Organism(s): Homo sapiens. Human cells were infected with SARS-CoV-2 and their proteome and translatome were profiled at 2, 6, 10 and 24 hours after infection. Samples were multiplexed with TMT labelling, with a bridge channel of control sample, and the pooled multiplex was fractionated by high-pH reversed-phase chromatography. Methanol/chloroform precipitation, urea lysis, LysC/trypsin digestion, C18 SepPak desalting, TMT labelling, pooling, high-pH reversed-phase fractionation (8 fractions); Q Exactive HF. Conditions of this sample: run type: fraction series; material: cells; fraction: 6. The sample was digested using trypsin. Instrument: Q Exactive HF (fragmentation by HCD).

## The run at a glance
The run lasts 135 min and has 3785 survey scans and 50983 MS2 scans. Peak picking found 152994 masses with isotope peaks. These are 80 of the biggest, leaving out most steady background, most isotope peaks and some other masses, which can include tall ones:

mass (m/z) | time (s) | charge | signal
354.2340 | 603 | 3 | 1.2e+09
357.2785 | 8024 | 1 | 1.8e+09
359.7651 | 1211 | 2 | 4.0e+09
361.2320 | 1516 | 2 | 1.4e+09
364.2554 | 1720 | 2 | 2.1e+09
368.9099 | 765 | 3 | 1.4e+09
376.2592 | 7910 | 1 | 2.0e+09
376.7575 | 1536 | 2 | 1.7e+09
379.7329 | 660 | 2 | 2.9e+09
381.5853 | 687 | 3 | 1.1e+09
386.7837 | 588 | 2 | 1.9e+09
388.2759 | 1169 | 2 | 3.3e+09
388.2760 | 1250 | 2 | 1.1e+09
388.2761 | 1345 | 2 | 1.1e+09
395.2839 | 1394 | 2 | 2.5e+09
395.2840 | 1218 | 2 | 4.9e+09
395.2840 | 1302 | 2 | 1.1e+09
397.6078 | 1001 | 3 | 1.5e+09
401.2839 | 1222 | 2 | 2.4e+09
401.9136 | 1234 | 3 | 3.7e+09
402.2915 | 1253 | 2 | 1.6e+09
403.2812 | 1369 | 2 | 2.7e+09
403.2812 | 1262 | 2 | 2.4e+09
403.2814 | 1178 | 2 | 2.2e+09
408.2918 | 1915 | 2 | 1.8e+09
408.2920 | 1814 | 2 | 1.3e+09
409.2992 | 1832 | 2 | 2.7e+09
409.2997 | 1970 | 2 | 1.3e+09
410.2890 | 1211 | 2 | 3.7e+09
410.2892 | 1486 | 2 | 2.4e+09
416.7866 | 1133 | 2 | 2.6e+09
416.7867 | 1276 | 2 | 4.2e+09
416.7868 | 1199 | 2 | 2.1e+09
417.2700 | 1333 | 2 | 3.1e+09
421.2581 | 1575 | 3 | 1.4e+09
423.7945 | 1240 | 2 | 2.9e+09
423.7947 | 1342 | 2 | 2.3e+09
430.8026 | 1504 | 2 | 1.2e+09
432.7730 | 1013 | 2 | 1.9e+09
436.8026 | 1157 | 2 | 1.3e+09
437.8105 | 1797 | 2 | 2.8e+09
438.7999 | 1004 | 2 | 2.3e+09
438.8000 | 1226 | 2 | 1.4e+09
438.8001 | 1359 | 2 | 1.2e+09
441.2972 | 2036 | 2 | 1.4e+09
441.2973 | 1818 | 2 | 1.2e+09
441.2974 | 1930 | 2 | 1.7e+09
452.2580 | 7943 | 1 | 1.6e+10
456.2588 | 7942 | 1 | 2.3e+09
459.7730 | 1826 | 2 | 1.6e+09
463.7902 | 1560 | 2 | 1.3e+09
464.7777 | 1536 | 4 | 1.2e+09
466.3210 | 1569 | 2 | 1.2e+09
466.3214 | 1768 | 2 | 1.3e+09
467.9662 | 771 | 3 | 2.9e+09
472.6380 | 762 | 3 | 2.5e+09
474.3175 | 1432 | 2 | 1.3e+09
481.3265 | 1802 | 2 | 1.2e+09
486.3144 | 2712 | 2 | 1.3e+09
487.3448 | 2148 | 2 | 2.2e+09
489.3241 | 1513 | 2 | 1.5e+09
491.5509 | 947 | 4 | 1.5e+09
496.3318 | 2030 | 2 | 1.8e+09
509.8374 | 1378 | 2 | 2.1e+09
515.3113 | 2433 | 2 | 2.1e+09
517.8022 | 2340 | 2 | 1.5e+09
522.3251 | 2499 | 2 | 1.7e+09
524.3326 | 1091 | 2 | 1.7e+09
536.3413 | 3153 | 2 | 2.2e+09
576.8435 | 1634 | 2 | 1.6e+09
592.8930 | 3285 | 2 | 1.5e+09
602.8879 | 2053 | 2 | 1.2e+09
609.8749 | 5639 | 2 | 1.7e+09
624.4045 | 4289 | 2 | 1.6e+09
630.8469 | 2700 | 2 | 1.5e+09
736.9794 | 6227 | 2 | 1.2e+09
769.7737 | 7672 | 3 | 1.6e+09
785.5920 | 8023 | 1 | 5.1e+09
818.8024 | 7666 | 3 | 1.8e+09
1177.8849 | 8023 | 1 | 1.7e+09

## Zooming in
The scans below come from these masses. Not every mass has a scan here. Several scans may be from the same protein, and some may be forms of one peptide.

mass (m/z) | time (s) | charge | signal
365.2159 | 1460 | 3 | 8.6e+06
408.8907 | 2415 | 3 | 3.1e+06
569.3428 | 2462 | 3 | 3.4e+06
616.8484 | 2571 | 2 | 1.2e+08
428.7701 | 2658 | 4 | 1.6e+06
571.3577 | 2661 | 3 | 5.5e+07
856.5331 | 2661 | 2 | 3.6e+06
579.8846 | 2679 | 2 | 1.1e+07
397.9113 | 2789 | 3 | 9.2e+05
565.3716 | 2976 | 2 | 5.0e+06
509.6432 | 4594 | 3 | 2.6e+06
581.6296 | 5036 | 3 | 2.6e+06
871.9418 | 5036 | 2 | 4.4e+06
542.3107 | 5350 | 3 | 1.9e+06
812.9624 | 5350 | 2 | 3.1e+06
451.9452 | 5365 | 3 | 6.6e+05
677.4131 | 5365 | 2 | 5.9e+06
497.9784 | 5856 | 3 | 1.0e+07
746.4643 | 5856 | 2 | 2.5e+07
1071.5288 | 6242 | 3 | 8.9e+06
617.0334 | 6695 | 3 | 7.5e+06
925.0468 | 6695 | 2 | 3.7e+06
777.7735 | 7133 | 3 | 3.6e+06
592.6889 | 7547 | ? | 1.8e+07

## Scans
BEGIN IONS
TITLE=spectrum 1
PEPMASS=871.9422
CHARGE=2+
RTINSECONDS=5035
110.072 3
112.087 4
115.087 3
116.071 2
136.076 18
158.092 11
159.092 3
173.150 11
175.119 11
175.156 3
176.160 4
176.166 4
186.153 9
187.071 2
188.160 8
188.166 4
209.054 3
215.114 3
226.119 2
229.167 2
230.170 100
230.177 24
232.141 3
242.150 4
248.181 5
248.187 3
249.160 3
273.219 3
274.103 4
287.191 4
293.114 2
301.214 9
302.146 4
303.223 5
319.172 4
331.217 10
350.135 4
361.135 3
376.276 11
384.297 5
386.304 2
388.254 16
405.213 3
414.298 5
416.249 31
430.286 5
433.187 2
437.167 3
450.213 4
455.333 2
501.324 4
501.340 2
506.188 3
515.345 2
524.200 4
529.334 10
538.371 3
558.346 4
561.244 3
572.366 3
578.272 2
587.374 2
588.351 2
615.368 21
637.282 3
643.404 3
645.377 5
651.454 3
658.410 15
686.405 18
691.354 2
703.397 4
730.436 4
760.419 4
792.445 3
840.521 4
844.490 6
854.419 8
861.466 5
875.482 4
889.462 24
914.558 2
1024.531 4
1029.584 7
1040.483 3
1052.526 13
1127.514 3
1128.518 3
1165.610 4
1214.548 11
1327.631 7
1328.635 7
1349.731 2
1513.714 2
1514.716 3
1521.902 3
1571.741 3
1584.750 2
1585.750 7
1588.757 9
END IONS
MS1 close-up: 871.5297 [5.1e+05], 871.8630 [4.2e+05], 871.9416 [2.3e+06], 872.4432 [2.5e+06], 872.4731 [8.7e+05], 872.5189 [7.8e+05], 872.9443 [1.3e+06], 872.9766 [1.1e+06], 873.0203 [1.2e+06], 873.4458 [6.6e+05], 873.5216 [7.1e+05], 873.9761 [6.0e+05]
Peptide: [TMT6plex]-WISSGEYIQMSGR (confidence 0.99)
From: Exosome RNA helicase MTR4 (MTREX, P42285)
Matched peaks: 230.170 is whole tag, 416.249 is b1, 889.462 is b6, 136.076 is immonium Y, 388.254 is a1, 1052.526 is b7, 175.119 is y1, 1214.548 is y11, 158.092 is y1-NH3, 529.334 is b2, 854.419 is y7, 1328.635 is y12 M+1, 1327.631 is y12, 861.466 is a6, 450.213 is y4, 302.146 is y3-NH3, 112.087 is immonium R-NH3, 274.103 is int(SGE), 1024.531 is a7, 760.419 is b5, 350.135 is int(GEY), 319.172 is y3, 1165.610 is b8, 703.397 is b4, 361.135 is int(SSGE), 1128.518 is y10 M+1, 1127.514 is y10, 215.114 is y2-NH3, 232.141 is y2, 1040.483 is y9, 405.213 is int(YIQ), 159.092 is immonium W, 561.244 is y5-NH3, 437.167 is int(SGEY), 578.272 is y5, 501.340 is a2, 691.354 is y6, 433.187 is y4-NH3

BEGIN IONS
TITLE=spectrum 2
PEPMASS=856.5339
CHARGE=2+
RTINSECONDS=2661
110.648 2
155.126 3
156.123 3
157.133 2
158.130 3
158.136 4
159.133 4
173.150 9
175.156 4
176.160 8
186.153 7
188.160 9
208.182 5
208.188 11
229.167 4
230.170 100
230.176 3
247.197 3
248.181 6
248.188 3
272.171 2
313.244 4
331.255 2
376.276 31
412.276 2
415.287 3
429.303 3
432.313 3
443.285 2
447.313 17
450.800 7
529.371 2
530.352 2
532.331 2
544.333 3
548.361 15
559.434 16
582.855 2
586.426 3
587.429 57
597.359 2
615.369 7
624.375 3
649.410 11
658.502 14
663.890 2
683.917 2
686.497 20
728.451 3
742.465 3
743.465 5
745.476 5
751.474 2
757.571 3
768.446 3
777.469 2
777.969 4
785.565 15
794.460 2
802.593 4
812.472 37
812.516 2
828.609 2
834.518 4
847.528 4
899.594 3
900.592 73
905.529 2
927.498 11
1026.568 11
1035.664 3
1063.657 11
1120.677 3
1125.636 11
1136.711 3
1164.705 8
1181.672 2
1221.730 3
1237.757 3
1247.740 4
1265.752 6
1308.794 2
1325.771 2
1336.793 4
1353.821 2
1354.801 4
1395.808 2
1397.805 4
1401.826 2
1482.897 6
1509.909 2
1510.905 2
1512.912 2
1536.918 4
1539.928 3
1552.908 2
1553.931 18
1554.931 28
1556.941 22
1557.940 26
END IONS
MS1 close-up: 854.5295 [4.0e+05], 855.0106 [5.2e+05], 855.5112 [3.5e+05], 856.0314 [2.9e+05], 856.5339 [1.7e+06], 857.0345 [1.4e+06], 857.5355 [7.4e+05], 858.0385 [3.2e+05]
Peptide: [TMT6plex]-K[TMT6plex]VVDYTTAK[TMT6plex] (confidence 0.99)
From: Ras-related protein Rab-1A (RAB1A, P62820)
Matched peaks: 230.170 is whole tag, 900.592 is b4, 587.429 is b1, 812.472 is y5, 376.276 is y1, 686.497 is b2, 447.313 is y2, 559.434 is a1, 785.565 is b3, 548.361 is y3, 658.502 is a2, 1026.568 is y7, 927.498 is y6, 1125.636 is y8, 1063.657 is b5, 649.410 is y4, 1164.705 is b6, 450.800 is b4++, 1265.752 is b7, 1247.740 is b7-H2O, 1336.793 is b8, 847.528 is precursor-H2O++, 1035.664 is a5, 429.303 is y2-H2O, 757.571 is a3, 1136.711 is a6, 1237.757 is a7, 624.375 is b7-H2O++, 1308.794 is a8, 532.331 is b5++, 582.855 is b6++, 794.460 is y5-H2O, 530.352 is y3-H2O

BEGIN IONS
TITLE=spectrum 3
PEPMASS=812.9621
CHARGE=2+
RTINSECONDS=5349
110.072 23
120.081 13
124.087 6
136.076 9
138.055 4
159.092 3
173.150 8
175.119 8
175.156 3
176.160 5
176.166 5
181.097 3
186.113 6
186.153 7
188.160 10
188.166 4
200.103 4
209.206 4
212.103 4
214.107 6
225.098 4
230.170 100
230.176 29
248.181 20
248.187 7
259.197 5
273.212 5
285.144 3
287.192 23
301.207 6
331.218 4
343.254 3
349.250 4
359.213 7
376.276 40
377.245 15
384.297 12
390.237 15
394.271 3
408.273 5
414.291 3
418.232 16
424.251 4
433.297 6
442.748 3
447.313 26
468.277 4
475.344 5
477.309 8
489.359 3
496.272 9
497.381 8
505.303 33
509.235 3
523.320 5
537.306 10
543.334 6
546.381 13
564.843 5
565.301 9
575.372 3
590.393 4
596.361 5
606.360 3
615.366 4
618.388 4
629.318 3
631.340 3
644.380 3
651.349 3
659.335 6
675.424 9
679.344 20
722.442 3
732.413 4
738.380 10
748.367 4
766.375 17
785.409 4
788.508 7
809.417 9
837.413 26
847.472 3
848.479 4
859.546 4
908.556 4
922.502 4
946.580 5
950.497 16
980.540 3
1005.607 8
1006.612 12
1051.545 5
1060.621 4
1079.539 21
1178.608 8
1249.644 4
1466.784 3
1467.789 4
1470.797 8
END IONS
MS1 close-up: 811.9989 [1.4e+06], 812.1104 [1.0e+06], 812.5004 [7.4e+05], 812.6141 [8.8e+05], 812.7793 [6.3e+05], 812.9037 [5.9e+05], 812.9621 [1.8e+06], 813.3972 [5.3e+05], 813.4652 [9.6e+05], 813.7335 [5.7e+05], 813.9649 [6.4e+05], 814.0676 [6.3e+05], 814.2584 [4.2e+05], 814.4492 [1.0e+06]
Peptide: [TMT6plex]-GMFNSALEVAK[TMT6plex] (confidence 0.99)
From: Ribosome biogenesis protein BMS1 homolog (BMS1, Q14692)
Matched peaks: 230.170 is whole tag, 376.276 is y1, 837.413 is b6, 447.313 is y2, 287.192 is b1, 1079.539 is b8, 679.344 is b4, 766.375 is b5, 418.232 is b2, 950.497 is b7, 390.237 is a2, 546.381 is y3, 120.081 is immonium F, 738.380 is a5, 537.306 is a3, 565.301 is b3, 675.424 is y4, 809.417 is a6, 1178.608 is b9, 788.508 is y5, 1051.545 is a8, 946.580 is y7, 259.197 is a1, 922.502 is a7, 1249.644 is b10, 859.546 is y6, 748.367 is b5-H2O, 1060.621 is y8, 651.349 is a4

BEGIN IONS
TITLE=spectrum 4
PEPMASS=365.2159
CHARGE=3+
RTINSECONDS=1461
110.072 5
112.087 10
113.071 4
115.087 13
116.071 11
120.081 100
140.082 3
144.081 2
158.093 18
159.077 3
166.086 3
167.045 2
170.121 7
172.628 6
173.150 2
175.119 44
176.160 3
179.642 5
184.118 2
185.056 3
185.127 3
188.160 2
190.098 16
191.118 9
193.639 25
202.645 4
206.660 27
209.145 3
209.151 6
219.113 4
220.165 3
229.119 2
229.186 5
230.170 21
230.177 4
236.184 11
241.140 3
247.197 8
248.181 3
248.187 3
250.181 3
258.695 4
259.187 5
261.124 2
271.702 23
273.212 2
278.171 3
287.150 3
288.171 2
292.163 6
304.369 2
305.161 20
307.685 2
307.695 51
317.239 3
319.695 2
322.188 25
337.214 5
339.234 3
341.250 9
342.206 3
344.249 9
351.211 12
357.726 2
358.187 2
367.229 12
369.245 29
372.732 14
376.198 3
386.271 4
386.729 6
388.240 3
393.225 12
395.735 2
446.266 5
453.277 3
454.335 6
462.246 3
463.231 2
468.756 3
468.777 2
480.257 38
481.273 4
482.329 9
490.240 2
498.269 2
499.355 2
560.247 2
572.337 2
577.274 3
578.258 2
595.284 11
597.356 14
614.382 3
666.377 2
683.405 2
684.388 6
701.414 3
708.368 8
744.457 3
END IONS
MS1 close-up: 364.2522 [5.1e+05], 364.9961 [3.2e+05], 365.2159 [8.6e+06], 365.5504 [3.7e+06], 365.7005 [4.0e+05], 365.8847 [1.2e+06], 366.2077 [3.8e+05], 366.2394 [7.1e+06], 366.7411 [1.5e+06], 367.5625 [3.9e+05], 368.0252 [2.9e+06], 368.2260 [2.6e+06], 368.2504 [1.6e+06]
Peptide: [TMT6plex]-RLDSAFR (confidence 0.99)
From: YTH domain-containing family protein 1 (YTHDF1, Q9BYJ9)
Matched peaks: 120.081 is immonium F, 307.695 is b3++, 175.119 is y1, 480.257 is y4, 193.639 is b1++, 322.188 is y2, 230.170 is whole tag, 305.161 is y2-NH3, 158.093 is y1-NH3, 597.356 is b3-NH3, 393.225 is y3, 351.211 is b4++, 595.284 is y5, 112.087 is immonium R-NH3, 482.329 is b2-NH3, 191.118 is int(AF-CO), 708.368 is y6, 386.729 is b5++, 684.388 is b4-NH3, 386.271 is b1, 219.113 is int(AF), 701.414 is b4, 250.181 is b2++, 159.077 is int(SA), 614.382 is b3, 462.246 is y4-H2O, 342.206 is b4-H2O++, 577.274 is y5-H2O, 376.198 is y3-NH3, 499.355 is b2, 578.258 is y5-NH3, 463.231 is y4-NH3, 229.119 is int(LD), 683.405 is b4-H2O

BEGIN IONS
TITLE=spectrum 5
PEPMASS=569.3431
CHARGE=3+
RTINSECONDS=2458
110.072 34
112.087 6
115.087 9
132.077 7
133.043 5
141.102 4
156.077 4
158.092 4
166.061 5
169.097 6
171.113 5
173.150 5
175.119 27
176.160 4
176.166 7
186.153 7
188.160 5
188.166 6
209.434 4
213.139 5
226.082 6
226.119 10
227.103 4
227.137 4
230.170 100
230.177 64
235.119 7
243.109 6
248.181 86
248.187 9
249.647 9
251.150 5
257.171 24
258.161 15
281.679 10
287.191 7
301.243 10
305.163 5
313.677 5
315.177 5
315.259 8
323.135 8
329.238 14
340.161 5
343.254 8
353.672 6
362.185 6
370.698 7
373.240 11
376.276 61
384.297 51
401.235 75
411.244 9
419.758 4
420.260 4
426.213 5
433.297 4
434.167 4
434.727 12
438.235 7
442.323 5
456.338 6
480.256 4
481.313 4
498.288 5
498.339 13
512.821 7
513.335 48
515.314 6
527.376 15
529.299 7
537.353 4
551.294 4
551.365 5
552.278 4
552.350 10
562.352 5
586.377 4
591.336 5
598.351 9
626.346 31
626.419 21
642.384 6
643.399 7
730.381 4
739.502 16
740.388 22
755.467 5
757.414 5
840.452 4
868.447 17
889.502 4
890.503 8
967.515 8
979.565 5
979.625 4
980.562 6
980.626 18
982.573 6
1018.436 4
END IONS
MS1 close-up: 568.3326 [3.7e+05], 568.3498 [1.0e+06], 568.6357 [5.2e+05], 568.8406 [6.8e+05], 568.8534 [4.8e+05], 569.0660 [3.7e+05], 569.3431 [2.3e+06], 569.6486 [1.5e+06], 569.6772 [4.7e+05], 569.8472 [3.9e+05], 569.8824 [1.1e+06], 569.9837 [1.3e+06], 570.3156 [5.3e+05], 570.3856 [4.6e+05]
Peptide: [TMT6plex]-GNPQNQVLLHK[TMT6plex] (confidence 0.99)
From: Inositol 1,4,5-trisphosphate-gated calcium channel ITPR2 (ITPR2, Q14571)
Matched peaks: 230.170 is whole tag, 401.235 is b2, 376.276 is y1, 513.335 is y2, 110.072 is immonium H, 626.346 is b4, 257.171 is y2++, 740.388 is b5, 626.419 is y3, 868.447 is b6, 739.502 is y4, 373.240 is a2, 598.351 is a4, 967.515 is b7, 287.191 is b1, 340.161 is int(NPQ), 498.288 is b3, 840.452 is a6

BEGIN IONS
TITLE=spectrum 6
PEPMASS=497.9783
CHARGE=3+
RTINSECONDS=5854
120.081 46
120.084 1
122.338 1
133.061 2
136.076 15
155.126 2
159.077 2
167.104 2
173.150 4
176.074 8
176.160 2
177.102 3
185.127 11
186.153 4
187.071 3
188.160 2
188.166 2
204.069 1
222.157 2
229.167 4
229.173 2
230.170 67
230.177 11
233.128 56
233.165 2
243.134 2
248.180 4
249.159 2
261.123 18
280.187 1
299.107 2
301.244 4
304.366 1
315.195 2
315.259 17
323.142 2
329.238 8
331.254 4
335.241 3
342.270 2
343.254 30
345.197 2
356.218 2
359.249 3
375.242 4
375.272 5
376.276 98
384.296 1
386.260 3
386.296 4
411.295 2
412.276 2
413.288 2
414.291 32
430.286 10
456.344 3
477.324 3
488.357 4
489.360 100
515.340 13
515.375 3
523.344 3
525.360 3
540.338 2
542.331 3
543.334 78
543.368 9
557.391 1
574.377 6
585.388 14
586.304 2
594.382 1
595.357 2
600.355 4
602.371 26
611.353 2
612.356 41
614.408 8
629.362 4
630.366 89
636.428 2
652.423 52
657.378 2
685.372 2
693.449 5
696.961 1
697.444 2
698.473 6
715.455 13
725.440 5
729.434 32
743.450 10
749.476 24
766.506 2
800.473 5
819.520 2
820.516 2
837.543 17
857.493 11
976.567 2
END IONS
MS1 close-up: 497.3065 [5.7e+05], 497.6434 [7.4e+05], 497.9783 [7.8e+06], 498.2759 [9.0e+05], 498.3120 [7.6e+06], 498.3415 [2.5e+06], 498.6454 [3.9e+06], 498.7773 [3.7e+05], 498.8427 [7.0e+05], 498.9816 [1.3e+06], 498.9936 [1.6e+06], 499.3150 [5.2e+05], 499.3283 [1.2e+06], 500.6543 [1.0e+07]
Peptide: [TMT6plex]-IAESIPYLK[TMT6plex] (confidence 0.99)
From: Aspartyl/asparaginyl beta-hydroxylase (ASPH, Q12797)
Matched peaks: 489.360 is y2, 376.276 is y1, 630.366 is b4, 543.334 is b3, 230.170 is whole tag, 233.128 is int(PY-CO), 652.423 is y3, 612.356 is b4-H2O, 414.291 is b2, 343.254 is b1, 602.371 is a4, 749.476 is y4, 261.123 is int(PY), 315.259 is a1, 136.076 is immonium Y, 515.340 is a3, 715.455 is a5, 743.450 is b5, 725.440 is b5-H2O, 386.296 is a2, 375.242 is y4++, 359.249 is y1-NH3

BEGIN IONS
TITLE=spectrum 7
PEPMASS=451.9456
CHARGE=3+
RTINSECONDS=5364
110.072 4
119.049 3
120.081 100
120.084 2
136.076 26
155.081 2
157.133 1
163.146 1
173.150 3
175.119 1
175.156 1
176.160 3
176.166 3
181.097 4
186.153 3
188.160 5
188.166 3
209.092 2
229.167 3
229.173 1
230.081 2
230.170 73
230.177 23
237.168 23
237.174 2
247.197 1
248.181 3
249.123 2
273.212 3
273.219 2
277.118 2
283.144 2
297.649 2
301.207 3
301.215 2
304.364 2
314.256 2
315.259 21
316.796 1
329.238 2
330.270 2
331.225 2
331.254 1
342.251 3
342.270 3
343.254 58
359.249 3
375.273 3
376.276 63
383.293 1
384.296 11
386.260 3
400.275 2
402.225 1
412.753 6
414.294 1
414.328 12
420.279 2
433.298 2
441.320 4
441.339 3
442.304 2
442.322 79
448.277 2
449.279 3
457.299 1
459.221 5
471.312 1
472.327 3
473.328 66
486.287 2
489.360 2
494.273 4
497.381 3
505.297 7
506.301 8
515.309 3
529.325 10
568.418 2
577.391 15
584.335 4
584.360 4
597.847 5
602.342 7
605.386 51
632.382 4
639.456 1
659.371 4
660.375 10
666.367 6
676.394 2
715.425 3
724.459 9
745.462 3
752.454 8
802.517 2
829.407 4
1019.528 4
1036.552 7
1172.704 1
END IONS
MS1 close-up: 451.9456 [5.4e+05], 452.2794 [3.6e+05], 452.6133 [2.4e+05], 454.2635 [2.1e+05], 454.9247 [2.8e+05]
Peptide: [TMT6plex]-LVYFEPK[TMT6plex] (confidence 0.95)
From: Pantothenate kinase 1 (PANK1, Q8TE04) (or a close relative)
Matched peaks: 120.081 is immonium F, 442.322 is b2, 230.170 is whole tag, 473.328 is y2, 376.276 is y1, 343.254 is b1, 605.386 is b3, 136.076 is immonium Y, 237.168 is y2++, 315.259 is a1, 577.391 is a3, 414.328 is a2, 724.459 is a4, 752.454 is b4, 584.360 is y3-H2O, 359.249 is y1-NH3, 277.118 is int(FE), 249.123 is int(FE-CO)

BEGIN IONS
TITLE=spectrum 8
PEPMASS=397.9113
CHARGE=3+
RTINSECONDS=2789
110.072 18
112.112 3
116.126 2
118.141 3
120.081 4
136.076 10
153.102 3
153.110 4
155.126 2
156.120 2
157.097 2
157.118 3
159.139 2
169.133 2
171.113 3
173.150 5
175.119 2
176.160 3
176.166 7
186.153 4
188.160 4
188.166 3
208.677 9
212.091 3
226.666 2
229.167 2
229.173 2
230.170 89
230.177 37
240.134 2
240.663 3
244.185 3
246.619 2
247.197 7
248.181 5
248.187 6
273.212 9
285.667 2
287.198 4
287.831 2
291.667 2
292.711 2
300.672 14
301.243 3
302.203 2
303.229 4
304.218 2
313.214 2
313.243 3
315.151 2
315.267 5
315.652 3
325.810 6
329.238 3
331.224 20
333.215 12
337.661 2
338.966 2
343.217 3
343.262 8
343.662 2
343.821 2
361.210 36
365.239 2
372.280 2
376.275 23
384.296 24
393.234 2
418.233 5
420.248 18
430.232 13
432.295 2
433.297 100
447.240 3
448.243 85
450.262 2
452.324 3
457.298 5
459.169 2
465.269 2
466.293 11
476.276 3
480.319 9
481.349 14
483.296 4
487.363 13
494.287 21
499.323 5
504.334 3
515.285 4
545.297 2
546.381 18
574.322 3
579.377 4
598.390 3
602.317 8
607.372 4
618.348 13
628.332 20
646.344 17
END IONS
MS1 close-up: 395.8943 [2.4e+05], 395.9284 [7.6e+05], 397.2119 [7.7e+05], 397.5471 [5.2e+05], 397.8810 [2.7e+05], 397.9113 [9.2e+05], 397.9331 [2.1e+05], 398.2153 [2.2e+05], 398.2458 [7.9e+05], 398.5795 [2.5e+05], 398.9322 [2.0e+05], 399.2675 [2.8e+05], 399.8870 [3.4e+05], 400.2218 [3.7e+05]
Peptide: [TMT6plex]-MSPTIGK[TMT6plex] (confidence 0.95)
From: Exosome RNA helicase MTR4 (MTREX, P42285)
Matched peaks: 433.297 is y2, 230.170 is whole tag, 448.243 is b2, 361.210 is b1, 376.275 is y1, 628.332 is b4-H2O, 546.381 is y3, 420.248 is a2, 646.344 is b4, 618.348 is a4, 430.232 is b2-H2O, 333.215 is a1, 545.297 is b3

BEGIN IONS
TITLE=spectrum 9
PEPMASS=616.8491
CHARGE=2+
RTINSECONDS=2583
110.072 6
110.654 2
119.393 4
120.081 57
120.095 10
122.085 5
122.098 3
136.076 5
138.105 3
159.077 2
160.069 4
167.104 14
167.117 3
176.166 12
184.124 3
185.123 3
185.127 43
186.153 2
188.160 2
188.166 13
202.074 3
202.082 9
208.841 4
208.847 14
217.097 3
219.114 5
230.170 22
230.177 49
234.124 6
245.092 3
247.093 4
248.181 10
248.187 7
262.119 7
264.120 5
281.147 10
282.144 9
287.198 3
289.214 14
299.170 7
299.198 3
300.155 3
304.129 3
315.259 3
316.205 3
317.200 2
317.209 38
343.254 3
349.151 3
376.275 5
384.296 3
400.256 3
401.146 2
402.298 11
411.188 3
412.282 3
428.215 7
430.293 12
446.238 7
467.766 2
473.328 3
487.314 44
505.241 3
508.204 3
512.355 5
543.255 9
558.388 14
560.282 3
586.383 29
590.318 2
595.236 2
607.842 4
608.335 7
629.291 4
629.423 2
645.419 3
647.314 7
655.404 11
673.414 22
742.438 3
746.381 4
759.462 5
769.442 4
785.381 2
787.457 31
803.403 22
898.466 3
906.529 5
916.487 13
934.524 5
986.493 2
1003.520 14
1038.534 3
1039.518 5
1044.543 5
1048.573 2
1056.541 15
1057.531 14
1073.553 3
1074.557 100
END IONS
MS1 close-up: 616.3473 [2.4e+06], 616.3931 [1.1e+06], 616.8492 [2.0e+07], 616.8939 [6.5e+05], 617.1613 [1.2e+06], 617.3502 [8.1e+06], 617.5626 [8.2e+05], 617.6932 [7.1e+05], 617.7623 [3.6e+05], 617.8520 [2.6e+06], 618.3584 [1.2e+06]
Peptide: no peptide assigned

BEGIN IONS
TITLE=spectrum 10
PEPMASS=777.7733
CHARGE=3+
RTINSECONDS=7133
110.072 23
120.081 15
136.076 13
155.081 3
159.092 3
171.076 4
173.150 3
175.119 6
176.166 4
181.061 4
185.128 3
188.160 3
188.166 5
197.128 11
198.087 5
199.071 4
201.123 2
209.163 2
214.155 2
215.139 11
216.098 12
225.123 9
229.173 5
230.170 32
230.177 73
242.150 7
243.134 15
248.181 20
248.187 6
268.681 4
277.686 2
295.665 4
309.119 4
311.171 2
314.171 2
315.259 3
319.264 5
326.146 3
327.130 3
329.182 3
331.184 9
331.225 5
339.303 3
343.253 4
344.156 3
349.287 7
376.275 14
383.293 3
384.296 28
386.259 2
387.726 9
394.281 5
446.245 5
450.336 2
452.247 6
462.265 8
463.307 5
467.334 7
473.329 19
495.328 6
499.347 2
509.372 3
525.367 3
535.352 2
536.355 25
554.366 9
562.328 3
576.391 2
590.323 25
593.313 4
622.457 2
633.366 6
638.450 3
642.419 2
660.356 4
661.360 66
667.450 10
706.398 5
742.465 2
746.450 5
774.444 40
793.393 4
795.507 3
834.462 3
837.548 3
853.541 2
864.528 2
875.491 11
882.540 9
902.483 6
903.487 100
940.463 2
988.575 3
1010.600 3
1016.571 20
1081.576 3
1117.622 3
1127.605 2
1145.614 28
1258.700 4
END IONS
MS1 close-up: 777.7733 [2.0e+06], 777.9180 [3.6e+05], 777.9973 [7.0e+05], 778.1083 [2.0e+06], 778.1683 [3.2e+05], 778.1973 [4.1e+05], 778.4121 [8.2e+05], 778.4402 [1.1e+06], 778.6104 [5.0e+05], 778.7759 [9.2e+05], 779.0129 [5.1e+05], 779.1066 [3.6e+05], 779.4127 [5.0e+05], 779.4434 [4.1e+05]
Peptide: no confident match

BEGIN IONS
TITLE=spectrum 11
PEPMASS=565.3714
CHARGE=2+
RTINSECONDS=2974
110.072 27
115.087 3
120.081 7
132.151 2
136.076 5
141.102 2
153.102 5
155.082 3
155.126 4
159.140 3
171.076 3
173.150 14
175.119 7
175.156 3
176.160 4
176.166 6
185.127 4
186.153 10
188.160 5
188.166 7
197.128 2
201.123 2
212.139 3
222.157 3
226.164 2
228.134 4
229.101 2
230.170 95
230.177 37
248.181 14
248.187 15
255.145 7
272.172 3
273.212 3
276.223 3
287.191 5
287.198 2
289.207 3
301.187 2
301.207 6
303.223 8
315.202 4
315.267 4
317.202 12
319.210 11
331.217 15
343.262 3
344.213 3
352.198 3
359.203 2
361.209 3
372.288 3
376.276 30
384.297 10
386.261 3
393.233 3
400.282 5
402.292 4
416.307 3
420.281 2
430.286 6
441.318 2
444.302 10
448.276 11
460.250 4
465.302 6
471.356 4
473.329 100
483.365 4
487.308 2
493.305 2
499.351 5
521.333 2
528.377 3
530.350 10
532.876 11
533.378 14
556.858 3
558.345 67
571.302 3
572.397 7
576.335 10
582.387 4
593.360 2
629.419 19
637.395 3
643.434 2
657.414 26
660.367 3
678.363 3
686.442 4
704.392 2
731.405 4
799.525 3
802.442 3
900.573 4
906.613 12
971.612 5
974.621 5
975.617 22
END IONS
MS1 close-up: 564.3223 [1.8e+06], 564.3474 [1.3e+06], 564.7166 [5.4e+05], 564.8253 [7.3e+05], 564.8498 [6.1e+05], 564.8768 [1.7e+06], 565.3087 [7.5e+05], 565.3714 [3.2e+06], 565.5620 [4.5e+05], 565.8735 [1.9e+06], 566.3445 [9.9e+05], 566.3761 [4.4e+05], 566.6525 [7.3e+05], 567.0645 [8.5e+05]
Peptide: [TMT6plex]-ASVAVPK[TMT6plex] (confidence 0.90)
From: Isoform 12 of Titin (TTN, Q8WZ42-12)
Matched peaks: 473.329 is y2, 230.170 is whole tag, 558.345 is b4, 376.276 is y1, 657.414 is b5, 629.419 is a5, 530.350 is a4, 572.397 is y3, 301.207 is b1, 273.212 is a1, 556.858 is precursor-NH3++, 487.308 is b3, 643.434 is y4

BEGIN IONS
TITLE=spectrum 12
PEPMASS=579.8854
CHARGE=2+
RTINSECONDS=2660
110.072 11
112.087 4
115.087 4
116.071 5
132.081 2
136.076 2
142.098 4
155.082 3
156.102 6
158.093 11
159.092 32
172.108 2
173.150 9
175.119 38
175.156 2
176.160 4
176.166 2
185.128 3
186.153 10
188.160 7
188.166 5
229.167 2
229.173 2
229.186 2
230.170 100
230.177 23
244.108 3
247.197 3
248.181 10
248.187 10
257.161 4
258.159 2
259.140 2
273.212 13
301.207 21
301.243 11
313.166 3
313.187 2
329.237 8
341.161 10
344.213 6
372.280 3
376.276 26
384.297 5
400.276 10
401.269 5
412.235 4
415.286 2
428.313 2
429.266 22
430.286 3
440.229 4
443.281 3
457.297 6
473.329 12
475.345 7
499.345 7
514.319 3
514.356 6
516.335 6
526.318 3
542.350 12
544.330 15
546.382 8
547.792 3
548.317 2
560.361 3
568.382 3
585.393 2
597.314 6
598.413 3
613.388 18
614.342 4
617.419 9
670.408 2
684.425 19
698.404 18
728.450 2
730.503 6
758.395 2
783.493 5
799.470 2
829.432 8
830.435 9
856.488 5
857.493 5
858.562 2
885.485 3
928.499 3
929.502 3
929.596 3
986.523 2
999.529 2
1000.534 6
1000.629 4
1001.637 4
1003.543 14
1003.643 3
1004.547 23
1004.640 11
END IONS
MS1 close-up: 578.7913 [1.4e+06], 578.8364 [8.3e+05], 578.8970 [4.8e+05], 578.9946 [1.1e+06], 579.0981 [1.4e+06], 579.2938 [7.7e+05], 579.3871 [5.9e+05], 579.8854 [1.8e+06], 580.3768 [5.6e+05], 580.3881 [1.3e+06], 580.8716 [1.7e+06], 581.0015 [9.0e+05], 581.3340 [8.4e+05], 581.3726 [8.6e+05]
Peptide: [TMT6plex]-AQLAAVK[TMT6plex] (confidence 0.99)
From: HEAT repeat-containing protein 5A (HEATR5A, Q86XA9)
Matched peaks: 230.170 is whole tag, 376.276 is y1, 429.266 is b2, 301.207 is b1, 684.425 is b5, 613.388 is b4, 273.212 is a1, 542.350 is b3, 617.419 is y4, 546.382 is y3, 475.345 is y2, 514.356 is a3, 730.503 is y5, 401.269 is a2, 783.493 is b6, 858.562 is y6, 313.187 is int(QLA), 585.393 is a4
Looks chimeric with: [TMT6plex]-VAGSPGWVR, 2+, precursor 579.34. Ions: 175.119 is y1, 400.276 is b2, 457.297 is b3, 544.330 is b4, 614.342 is y5, 698.404 is b6, 758.395 is y7, 829.432 is y8

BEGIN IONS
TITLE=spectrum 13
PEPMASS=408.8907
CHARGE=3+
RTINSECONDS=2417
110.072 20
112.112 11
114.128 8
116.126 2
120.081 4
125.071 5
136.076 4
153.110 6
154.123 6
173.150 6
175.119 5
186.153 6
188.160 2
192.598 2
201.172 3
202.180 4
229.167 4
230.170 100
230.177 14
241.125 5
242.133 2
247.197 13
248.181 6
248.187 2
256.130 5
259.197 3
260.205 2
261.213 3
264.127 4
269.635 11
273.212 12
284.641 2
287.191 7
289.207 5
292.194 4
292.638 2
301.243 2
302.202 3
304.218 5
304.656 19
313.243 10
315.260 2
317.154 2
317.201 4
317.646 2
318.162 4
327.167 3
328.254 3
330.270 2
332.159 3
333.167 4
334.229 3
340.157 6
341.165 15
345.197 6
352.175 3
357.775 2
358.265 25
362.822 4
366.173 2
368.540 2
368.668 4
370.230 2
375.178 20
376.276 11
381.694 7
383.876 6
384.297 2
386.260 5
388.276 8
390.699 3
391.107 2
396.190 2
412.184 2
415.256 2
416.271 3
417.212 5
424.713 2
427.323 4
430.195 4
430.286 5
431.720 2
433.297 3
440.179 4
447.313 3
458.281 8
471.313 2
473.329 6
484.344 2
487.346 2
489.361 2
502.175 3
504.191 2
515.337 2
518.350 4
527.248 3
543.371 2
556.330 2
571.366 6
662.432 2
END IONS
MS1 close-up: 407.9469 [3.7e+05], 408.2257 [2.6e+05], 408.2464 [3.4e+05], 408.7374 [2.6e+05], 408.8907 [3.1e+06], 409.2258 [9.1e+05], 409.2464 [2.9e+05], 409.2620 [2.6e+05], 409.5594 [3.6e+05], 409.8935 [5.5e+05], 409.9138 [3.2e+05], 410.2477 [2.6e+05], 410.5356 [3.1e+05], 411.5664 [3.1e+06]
Peptide: not identified

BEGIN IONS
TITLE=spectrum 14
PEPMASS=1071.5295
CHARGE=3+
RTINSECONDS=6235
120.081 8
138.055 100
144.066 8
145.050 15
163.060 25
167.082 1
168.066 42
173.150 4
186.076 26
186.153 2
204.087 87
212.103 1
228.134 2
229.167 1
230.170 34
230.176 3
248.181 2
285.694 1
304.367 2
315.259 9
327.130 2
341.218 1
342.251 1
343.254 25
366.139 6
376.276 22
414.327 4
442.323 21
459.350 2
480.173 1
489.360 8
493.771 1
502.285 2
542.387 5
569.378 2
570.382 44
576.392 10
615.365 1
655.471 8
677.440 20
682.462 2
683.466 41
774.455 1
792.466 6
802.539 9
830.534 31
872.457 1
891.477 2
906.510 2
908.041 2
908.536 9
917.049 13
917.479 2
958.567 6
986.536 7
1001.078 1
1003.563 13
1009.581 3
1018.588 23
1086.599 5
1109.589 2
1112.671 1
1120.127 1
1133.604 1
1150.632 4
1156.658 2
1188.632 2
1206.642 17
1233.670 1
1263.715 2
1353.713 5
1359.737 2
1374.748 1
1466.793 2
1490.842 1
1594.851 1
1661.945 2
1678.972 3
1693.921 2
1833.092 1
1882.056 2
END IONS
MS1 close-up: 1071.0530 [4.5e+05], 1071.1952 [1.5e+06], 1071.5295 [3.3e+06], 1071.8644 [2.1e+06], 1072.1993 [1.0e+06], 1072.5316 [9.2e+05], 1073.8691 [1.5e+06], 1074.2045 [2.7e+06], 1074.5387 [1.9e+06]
Peptide: [TMT6plex]-LVQLFPN[Glycan:HexNAc2Hex6]DTSLK[TMT6plex] at M+1 (confidence 0.90)
From: Aspartyl/asparaginyl beta-hydroxylase (ASPH, Q12797)
Matched peaks: 138.055 is HexNAc fragment oxonium, 204.087 is HexNAc oxonium, 570.382 is b3, 168.066 is HexNAc-2H2O oxonium, 683.466 is b4, 230.170 is whole tag, 830.534 is b5, 186.076 is HexNAc-H2O oxonium, 343.254 is b1, 1018.588 is Y1++, 376.276 is y1, 442.323 is b2, 677.440 is y4, 917.049 is Y0++, 1003.563 is y7, 576.392 is y3, 802.539 is a5, 315.259 is a1, 144.066 is HexNAc fragment oxonium, 120.081 is immonium F, 489.360 is y2, 655.471 is a4, 986.536 is y7-NH3, 792.466 is y5, 366.139 is HexHexNAc oxonium, 542.387 is a3, 1150.632 is y8, 414.327 is a2, 502.285 is y7++, 327.130 is int(PND), 1156.658 is b8, 1263.715 is y9, 228.134 is int(VQ), 906.510 is y6, 341.218 is int(VQL), 774.455 is y5-H2O, 1120.127 is Y2++, 212.103 is int(PN), 1133.604 is y8-NH3, 493.771 is y7-NH3++, 1374.748 is y10-NH3, 1490.842 is y11, 1833.092 is Y0

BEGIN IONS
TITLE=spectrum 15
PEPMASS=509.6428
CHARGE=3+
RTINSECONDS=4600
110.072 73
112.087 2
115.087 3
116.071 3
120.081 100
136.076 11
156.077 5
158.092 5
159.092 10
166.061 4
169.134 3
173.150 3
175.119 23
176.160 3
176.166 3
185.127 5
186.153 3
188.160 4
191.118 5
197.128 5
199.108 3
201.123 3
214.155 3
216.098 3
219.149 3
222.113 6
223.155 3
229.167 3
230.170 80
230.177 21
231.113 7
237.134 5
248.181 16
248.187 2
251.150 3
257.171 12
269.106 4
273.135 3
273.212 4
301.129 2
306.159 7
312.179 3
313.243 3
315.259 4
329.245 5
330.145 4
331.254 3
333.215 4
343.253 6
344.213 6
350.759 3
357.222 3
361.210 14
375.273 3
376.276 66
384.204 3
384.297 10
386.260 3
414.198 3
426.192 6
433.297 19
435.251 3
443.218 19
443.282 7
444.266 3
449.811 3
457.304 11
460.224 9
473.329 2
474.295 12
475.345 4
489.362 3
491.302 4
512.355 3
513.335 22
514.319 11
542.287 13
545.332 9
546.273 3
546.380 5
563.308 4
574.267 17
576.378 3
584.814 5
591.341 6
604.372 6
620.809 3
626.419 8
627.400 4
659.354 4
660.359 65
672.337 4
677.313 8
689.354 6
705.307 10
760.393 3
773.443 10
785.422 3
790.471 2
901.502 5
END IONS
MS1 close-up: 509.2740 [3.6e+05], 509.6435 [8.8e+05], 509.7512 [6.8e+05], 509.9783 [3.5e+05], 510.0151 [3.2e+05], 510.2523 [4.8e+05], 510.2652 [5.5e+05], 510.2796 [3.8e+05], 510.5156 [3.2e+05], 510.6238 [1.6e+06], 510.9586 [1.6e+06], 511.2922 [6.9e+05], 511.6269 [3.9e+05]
Peptide: [TMT6plex]-MIADLQLHK[TMT6plex] (confidence 0.99)
From: Pantothenate kinase 1 (PANK1, Q8TE04)
Matched peaks: 230.170 is whole tag, 110.072 is immonium H, 376.276 is y1, 660.359 is b4, 513.335 is y2, 361.210 is b1, 257.171 is y2++, 474.295 is b2, 773.443 is b5, 545.332 is b3, 626.419 is y3, 901.502 is b6, 333.215 is a1

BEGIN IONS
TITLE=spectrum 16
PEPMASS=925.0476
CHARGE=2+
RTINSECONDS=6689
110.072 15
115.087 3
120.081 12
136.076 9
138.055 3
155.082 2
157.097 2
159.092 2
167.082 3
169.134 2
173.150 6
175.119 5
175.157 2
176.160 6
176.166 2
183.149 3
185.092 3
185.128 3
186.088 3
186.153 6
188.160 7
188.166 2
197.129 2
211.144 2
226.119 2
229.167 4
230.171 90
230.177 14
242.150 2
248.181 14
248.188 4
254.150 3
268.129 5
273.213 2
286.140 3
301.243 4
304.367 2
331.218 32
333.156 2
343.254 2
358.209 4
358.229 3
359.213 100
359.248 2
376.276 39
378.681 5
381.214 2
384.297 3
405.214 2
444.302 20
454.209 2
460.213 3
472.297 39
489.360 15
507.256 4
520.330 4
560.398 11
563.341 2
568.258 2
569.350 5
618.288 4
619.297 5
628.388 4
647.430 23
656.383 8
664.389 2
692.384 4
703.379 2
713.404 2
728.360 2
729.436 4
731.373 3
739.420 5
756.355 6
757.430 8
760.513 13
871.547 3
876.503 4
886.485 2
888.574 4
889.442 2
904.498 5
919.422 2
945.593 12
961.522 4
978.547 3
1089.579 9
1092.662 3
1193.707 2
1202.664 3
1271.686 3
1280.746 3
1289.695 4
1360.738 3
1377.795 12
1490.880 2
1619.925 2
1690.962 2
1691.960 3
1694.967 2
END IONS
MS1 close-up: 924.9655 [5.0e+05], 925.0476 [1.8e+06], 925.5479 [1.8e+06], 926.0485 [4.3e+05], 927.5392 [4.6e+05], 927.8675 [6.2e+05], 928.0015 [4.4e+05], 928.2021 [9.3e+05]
Peptide: [TMT6plex]-ELPSTFGQLSALK[TMT6plex] (confidence 0.99)
From: Leucine-rich repeat-containing protein 57 (LRRC57, Q8N9N7)
Matched peaks: 359.213 is b1, 230.171 is whole tag, 472.297 is b2, 376.276 is y1, 331.218 is a1, 647.430 is y4, 444.302 is a2, 489.360 is y2, 760.513 is y5, 1377.795 is y11, 120.081 is immonium F, 945.593 is y7, 560.398 is y3, 1089.579 is b8, 656.383 is b4, 757.430 is b5, 739.420 is b5-H2O, 268.129 is int(PST-H2O), 904.498 is b6, 569.350 is b3, 618.288 is int(PSTFGQ), 876.503 is a6, 961.522 is b7, 888.574 is y6, 628.388 is a4, 729.436 is a5, 1289.695 is b10, 167.082 is int(PS-H2O), 1202.664 is b9, 1280.746 is y10, 1092.662 is y8, 183.149 is int(LP-CO), 185.092 is int(PS), 185.128 is int(AL), 1360.738 is b11, 1271.686 is b10-H2O, 871.547 is y6-NH3, 186.088 is int(GQ), 286.140 is int(PST), 333.156 is int(FGQ), 1490.880 is y12, 211.144 is int(LP), 157.097 is int(PS-CO), 886.485 is b6-H2O, 1193.707 is y9, 359.248 is y1-NH3, 242.150 is int(QL)

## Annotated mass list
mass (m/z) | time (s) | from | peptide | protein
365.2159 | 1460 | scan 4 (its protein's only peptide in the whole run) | [TMT6plex]-RLDSAFR | YTHDF1 (rests on one peptide)
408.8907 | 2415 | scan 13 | not assigned | -
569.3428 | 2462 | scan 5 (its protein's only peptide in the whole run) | [TMT6plex]-GNPQNQVLLHK[TMT6plex] | ITPR2 (rests on one peptide)
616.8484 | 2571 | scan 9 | not assigned | -
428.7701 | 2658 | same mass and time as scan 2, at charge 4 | [TMT6plex]-K[TMT6plex]VVDYTTAK[TMT6plex] | RAB1A
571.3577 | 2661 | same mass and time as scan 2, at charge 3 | [TMT6plex]-K[TMT6plex]VVDYTTAK[TMT6plex] | RAB1A
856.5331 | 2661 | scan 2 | [TMT6plex]-K[TMT6plex]VVDYTTAK[TMT6plex] | RAB1A
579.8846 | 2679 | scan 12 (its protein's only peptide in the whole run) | [TMT6plex]-AQLAAVK[TMT6plex] | HEATR5A (rests on one peptide)
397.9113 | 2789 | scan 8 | [TMT6plex]-MSPTIGK[TMT6plex] | MTREX
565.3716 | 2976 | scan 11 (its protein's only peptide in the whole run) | [TMT6plex]-ASVAVPK[TMT6plex] | TTN (rests on one peptide)
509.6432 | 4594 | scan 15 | [TMT6plex]-MIADLQLHK[TMT6plex] | PANK1
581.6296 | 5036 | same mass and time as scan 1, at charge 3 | [TMT6plex]-WISSGEYIQMSGR | MTREX
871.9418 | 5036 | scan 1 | [TMT6plex]-WISSGEYIQMSGR | MTREX
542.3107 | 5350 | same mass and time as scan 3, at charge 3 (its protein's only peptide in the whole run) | [TMT6plex]-GMFNSALEVAK[TMT6plex] | BMS1 (rests on one peptide)
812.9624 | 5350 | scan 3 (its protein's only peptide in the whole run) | [TMT6plex]-GMFNSALEVAK[TMT6plex] | BMS1 (rests on one peptide)
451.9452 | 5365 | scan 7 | [TMT6plex]-LVYFEPK[TMT6plex] | PANK1 (or a close relative)
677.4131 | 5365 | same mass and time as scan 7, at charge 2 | [TMT6plex]-LVYFEPK[TMT6plex] | PANK1 (or a close relative)
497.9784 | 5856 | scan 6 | [TMT6plex]-IAESIPYLK[TMT6plex] | ASPH
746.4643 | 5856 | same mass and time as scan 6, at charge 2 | [TMT6plex]-IAESIPYLK[TMT6plex] | ASPH
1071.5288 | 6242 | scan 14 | [TMT6plex]-LVQLFPN[Glycan:HexNAc2Hex6]DTSLK[TMT6plex] at M+1 | ASPH
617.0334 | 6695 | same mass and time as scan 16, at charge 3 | [TMT6plex]-ELPSTFGQLSALK[TMT6plex] | LRRC57
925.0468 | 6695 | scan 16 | [TMT6plex]-ELPSTFGQLSALK[TMT6plex] | LRRC57
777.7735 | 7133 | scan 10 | not assigned | -
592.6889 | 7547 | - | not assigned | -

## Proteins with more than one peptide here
- Scans 1 and 8: 2 peptides of Exosome RNA helicase MTR4 (MTREX, P42285). These scans cover residues 511-523 and 543-549 of its 1042 residues.
- Scans 6 and 14: 2 peptides of Aspartyl/asparaginyl beta-hydroxylase (ASPH, Q12797). These scans cover residues 446-457 and 504-512 of its 758 residues.
- Scans 7 and 15: 2 peptides of Pantothenate kinase 1 (PANK1, Q8TE04). These scans cover residues 250-256 and 352-360 of its 598 residues. 1 of the peptides could also come from a close relative.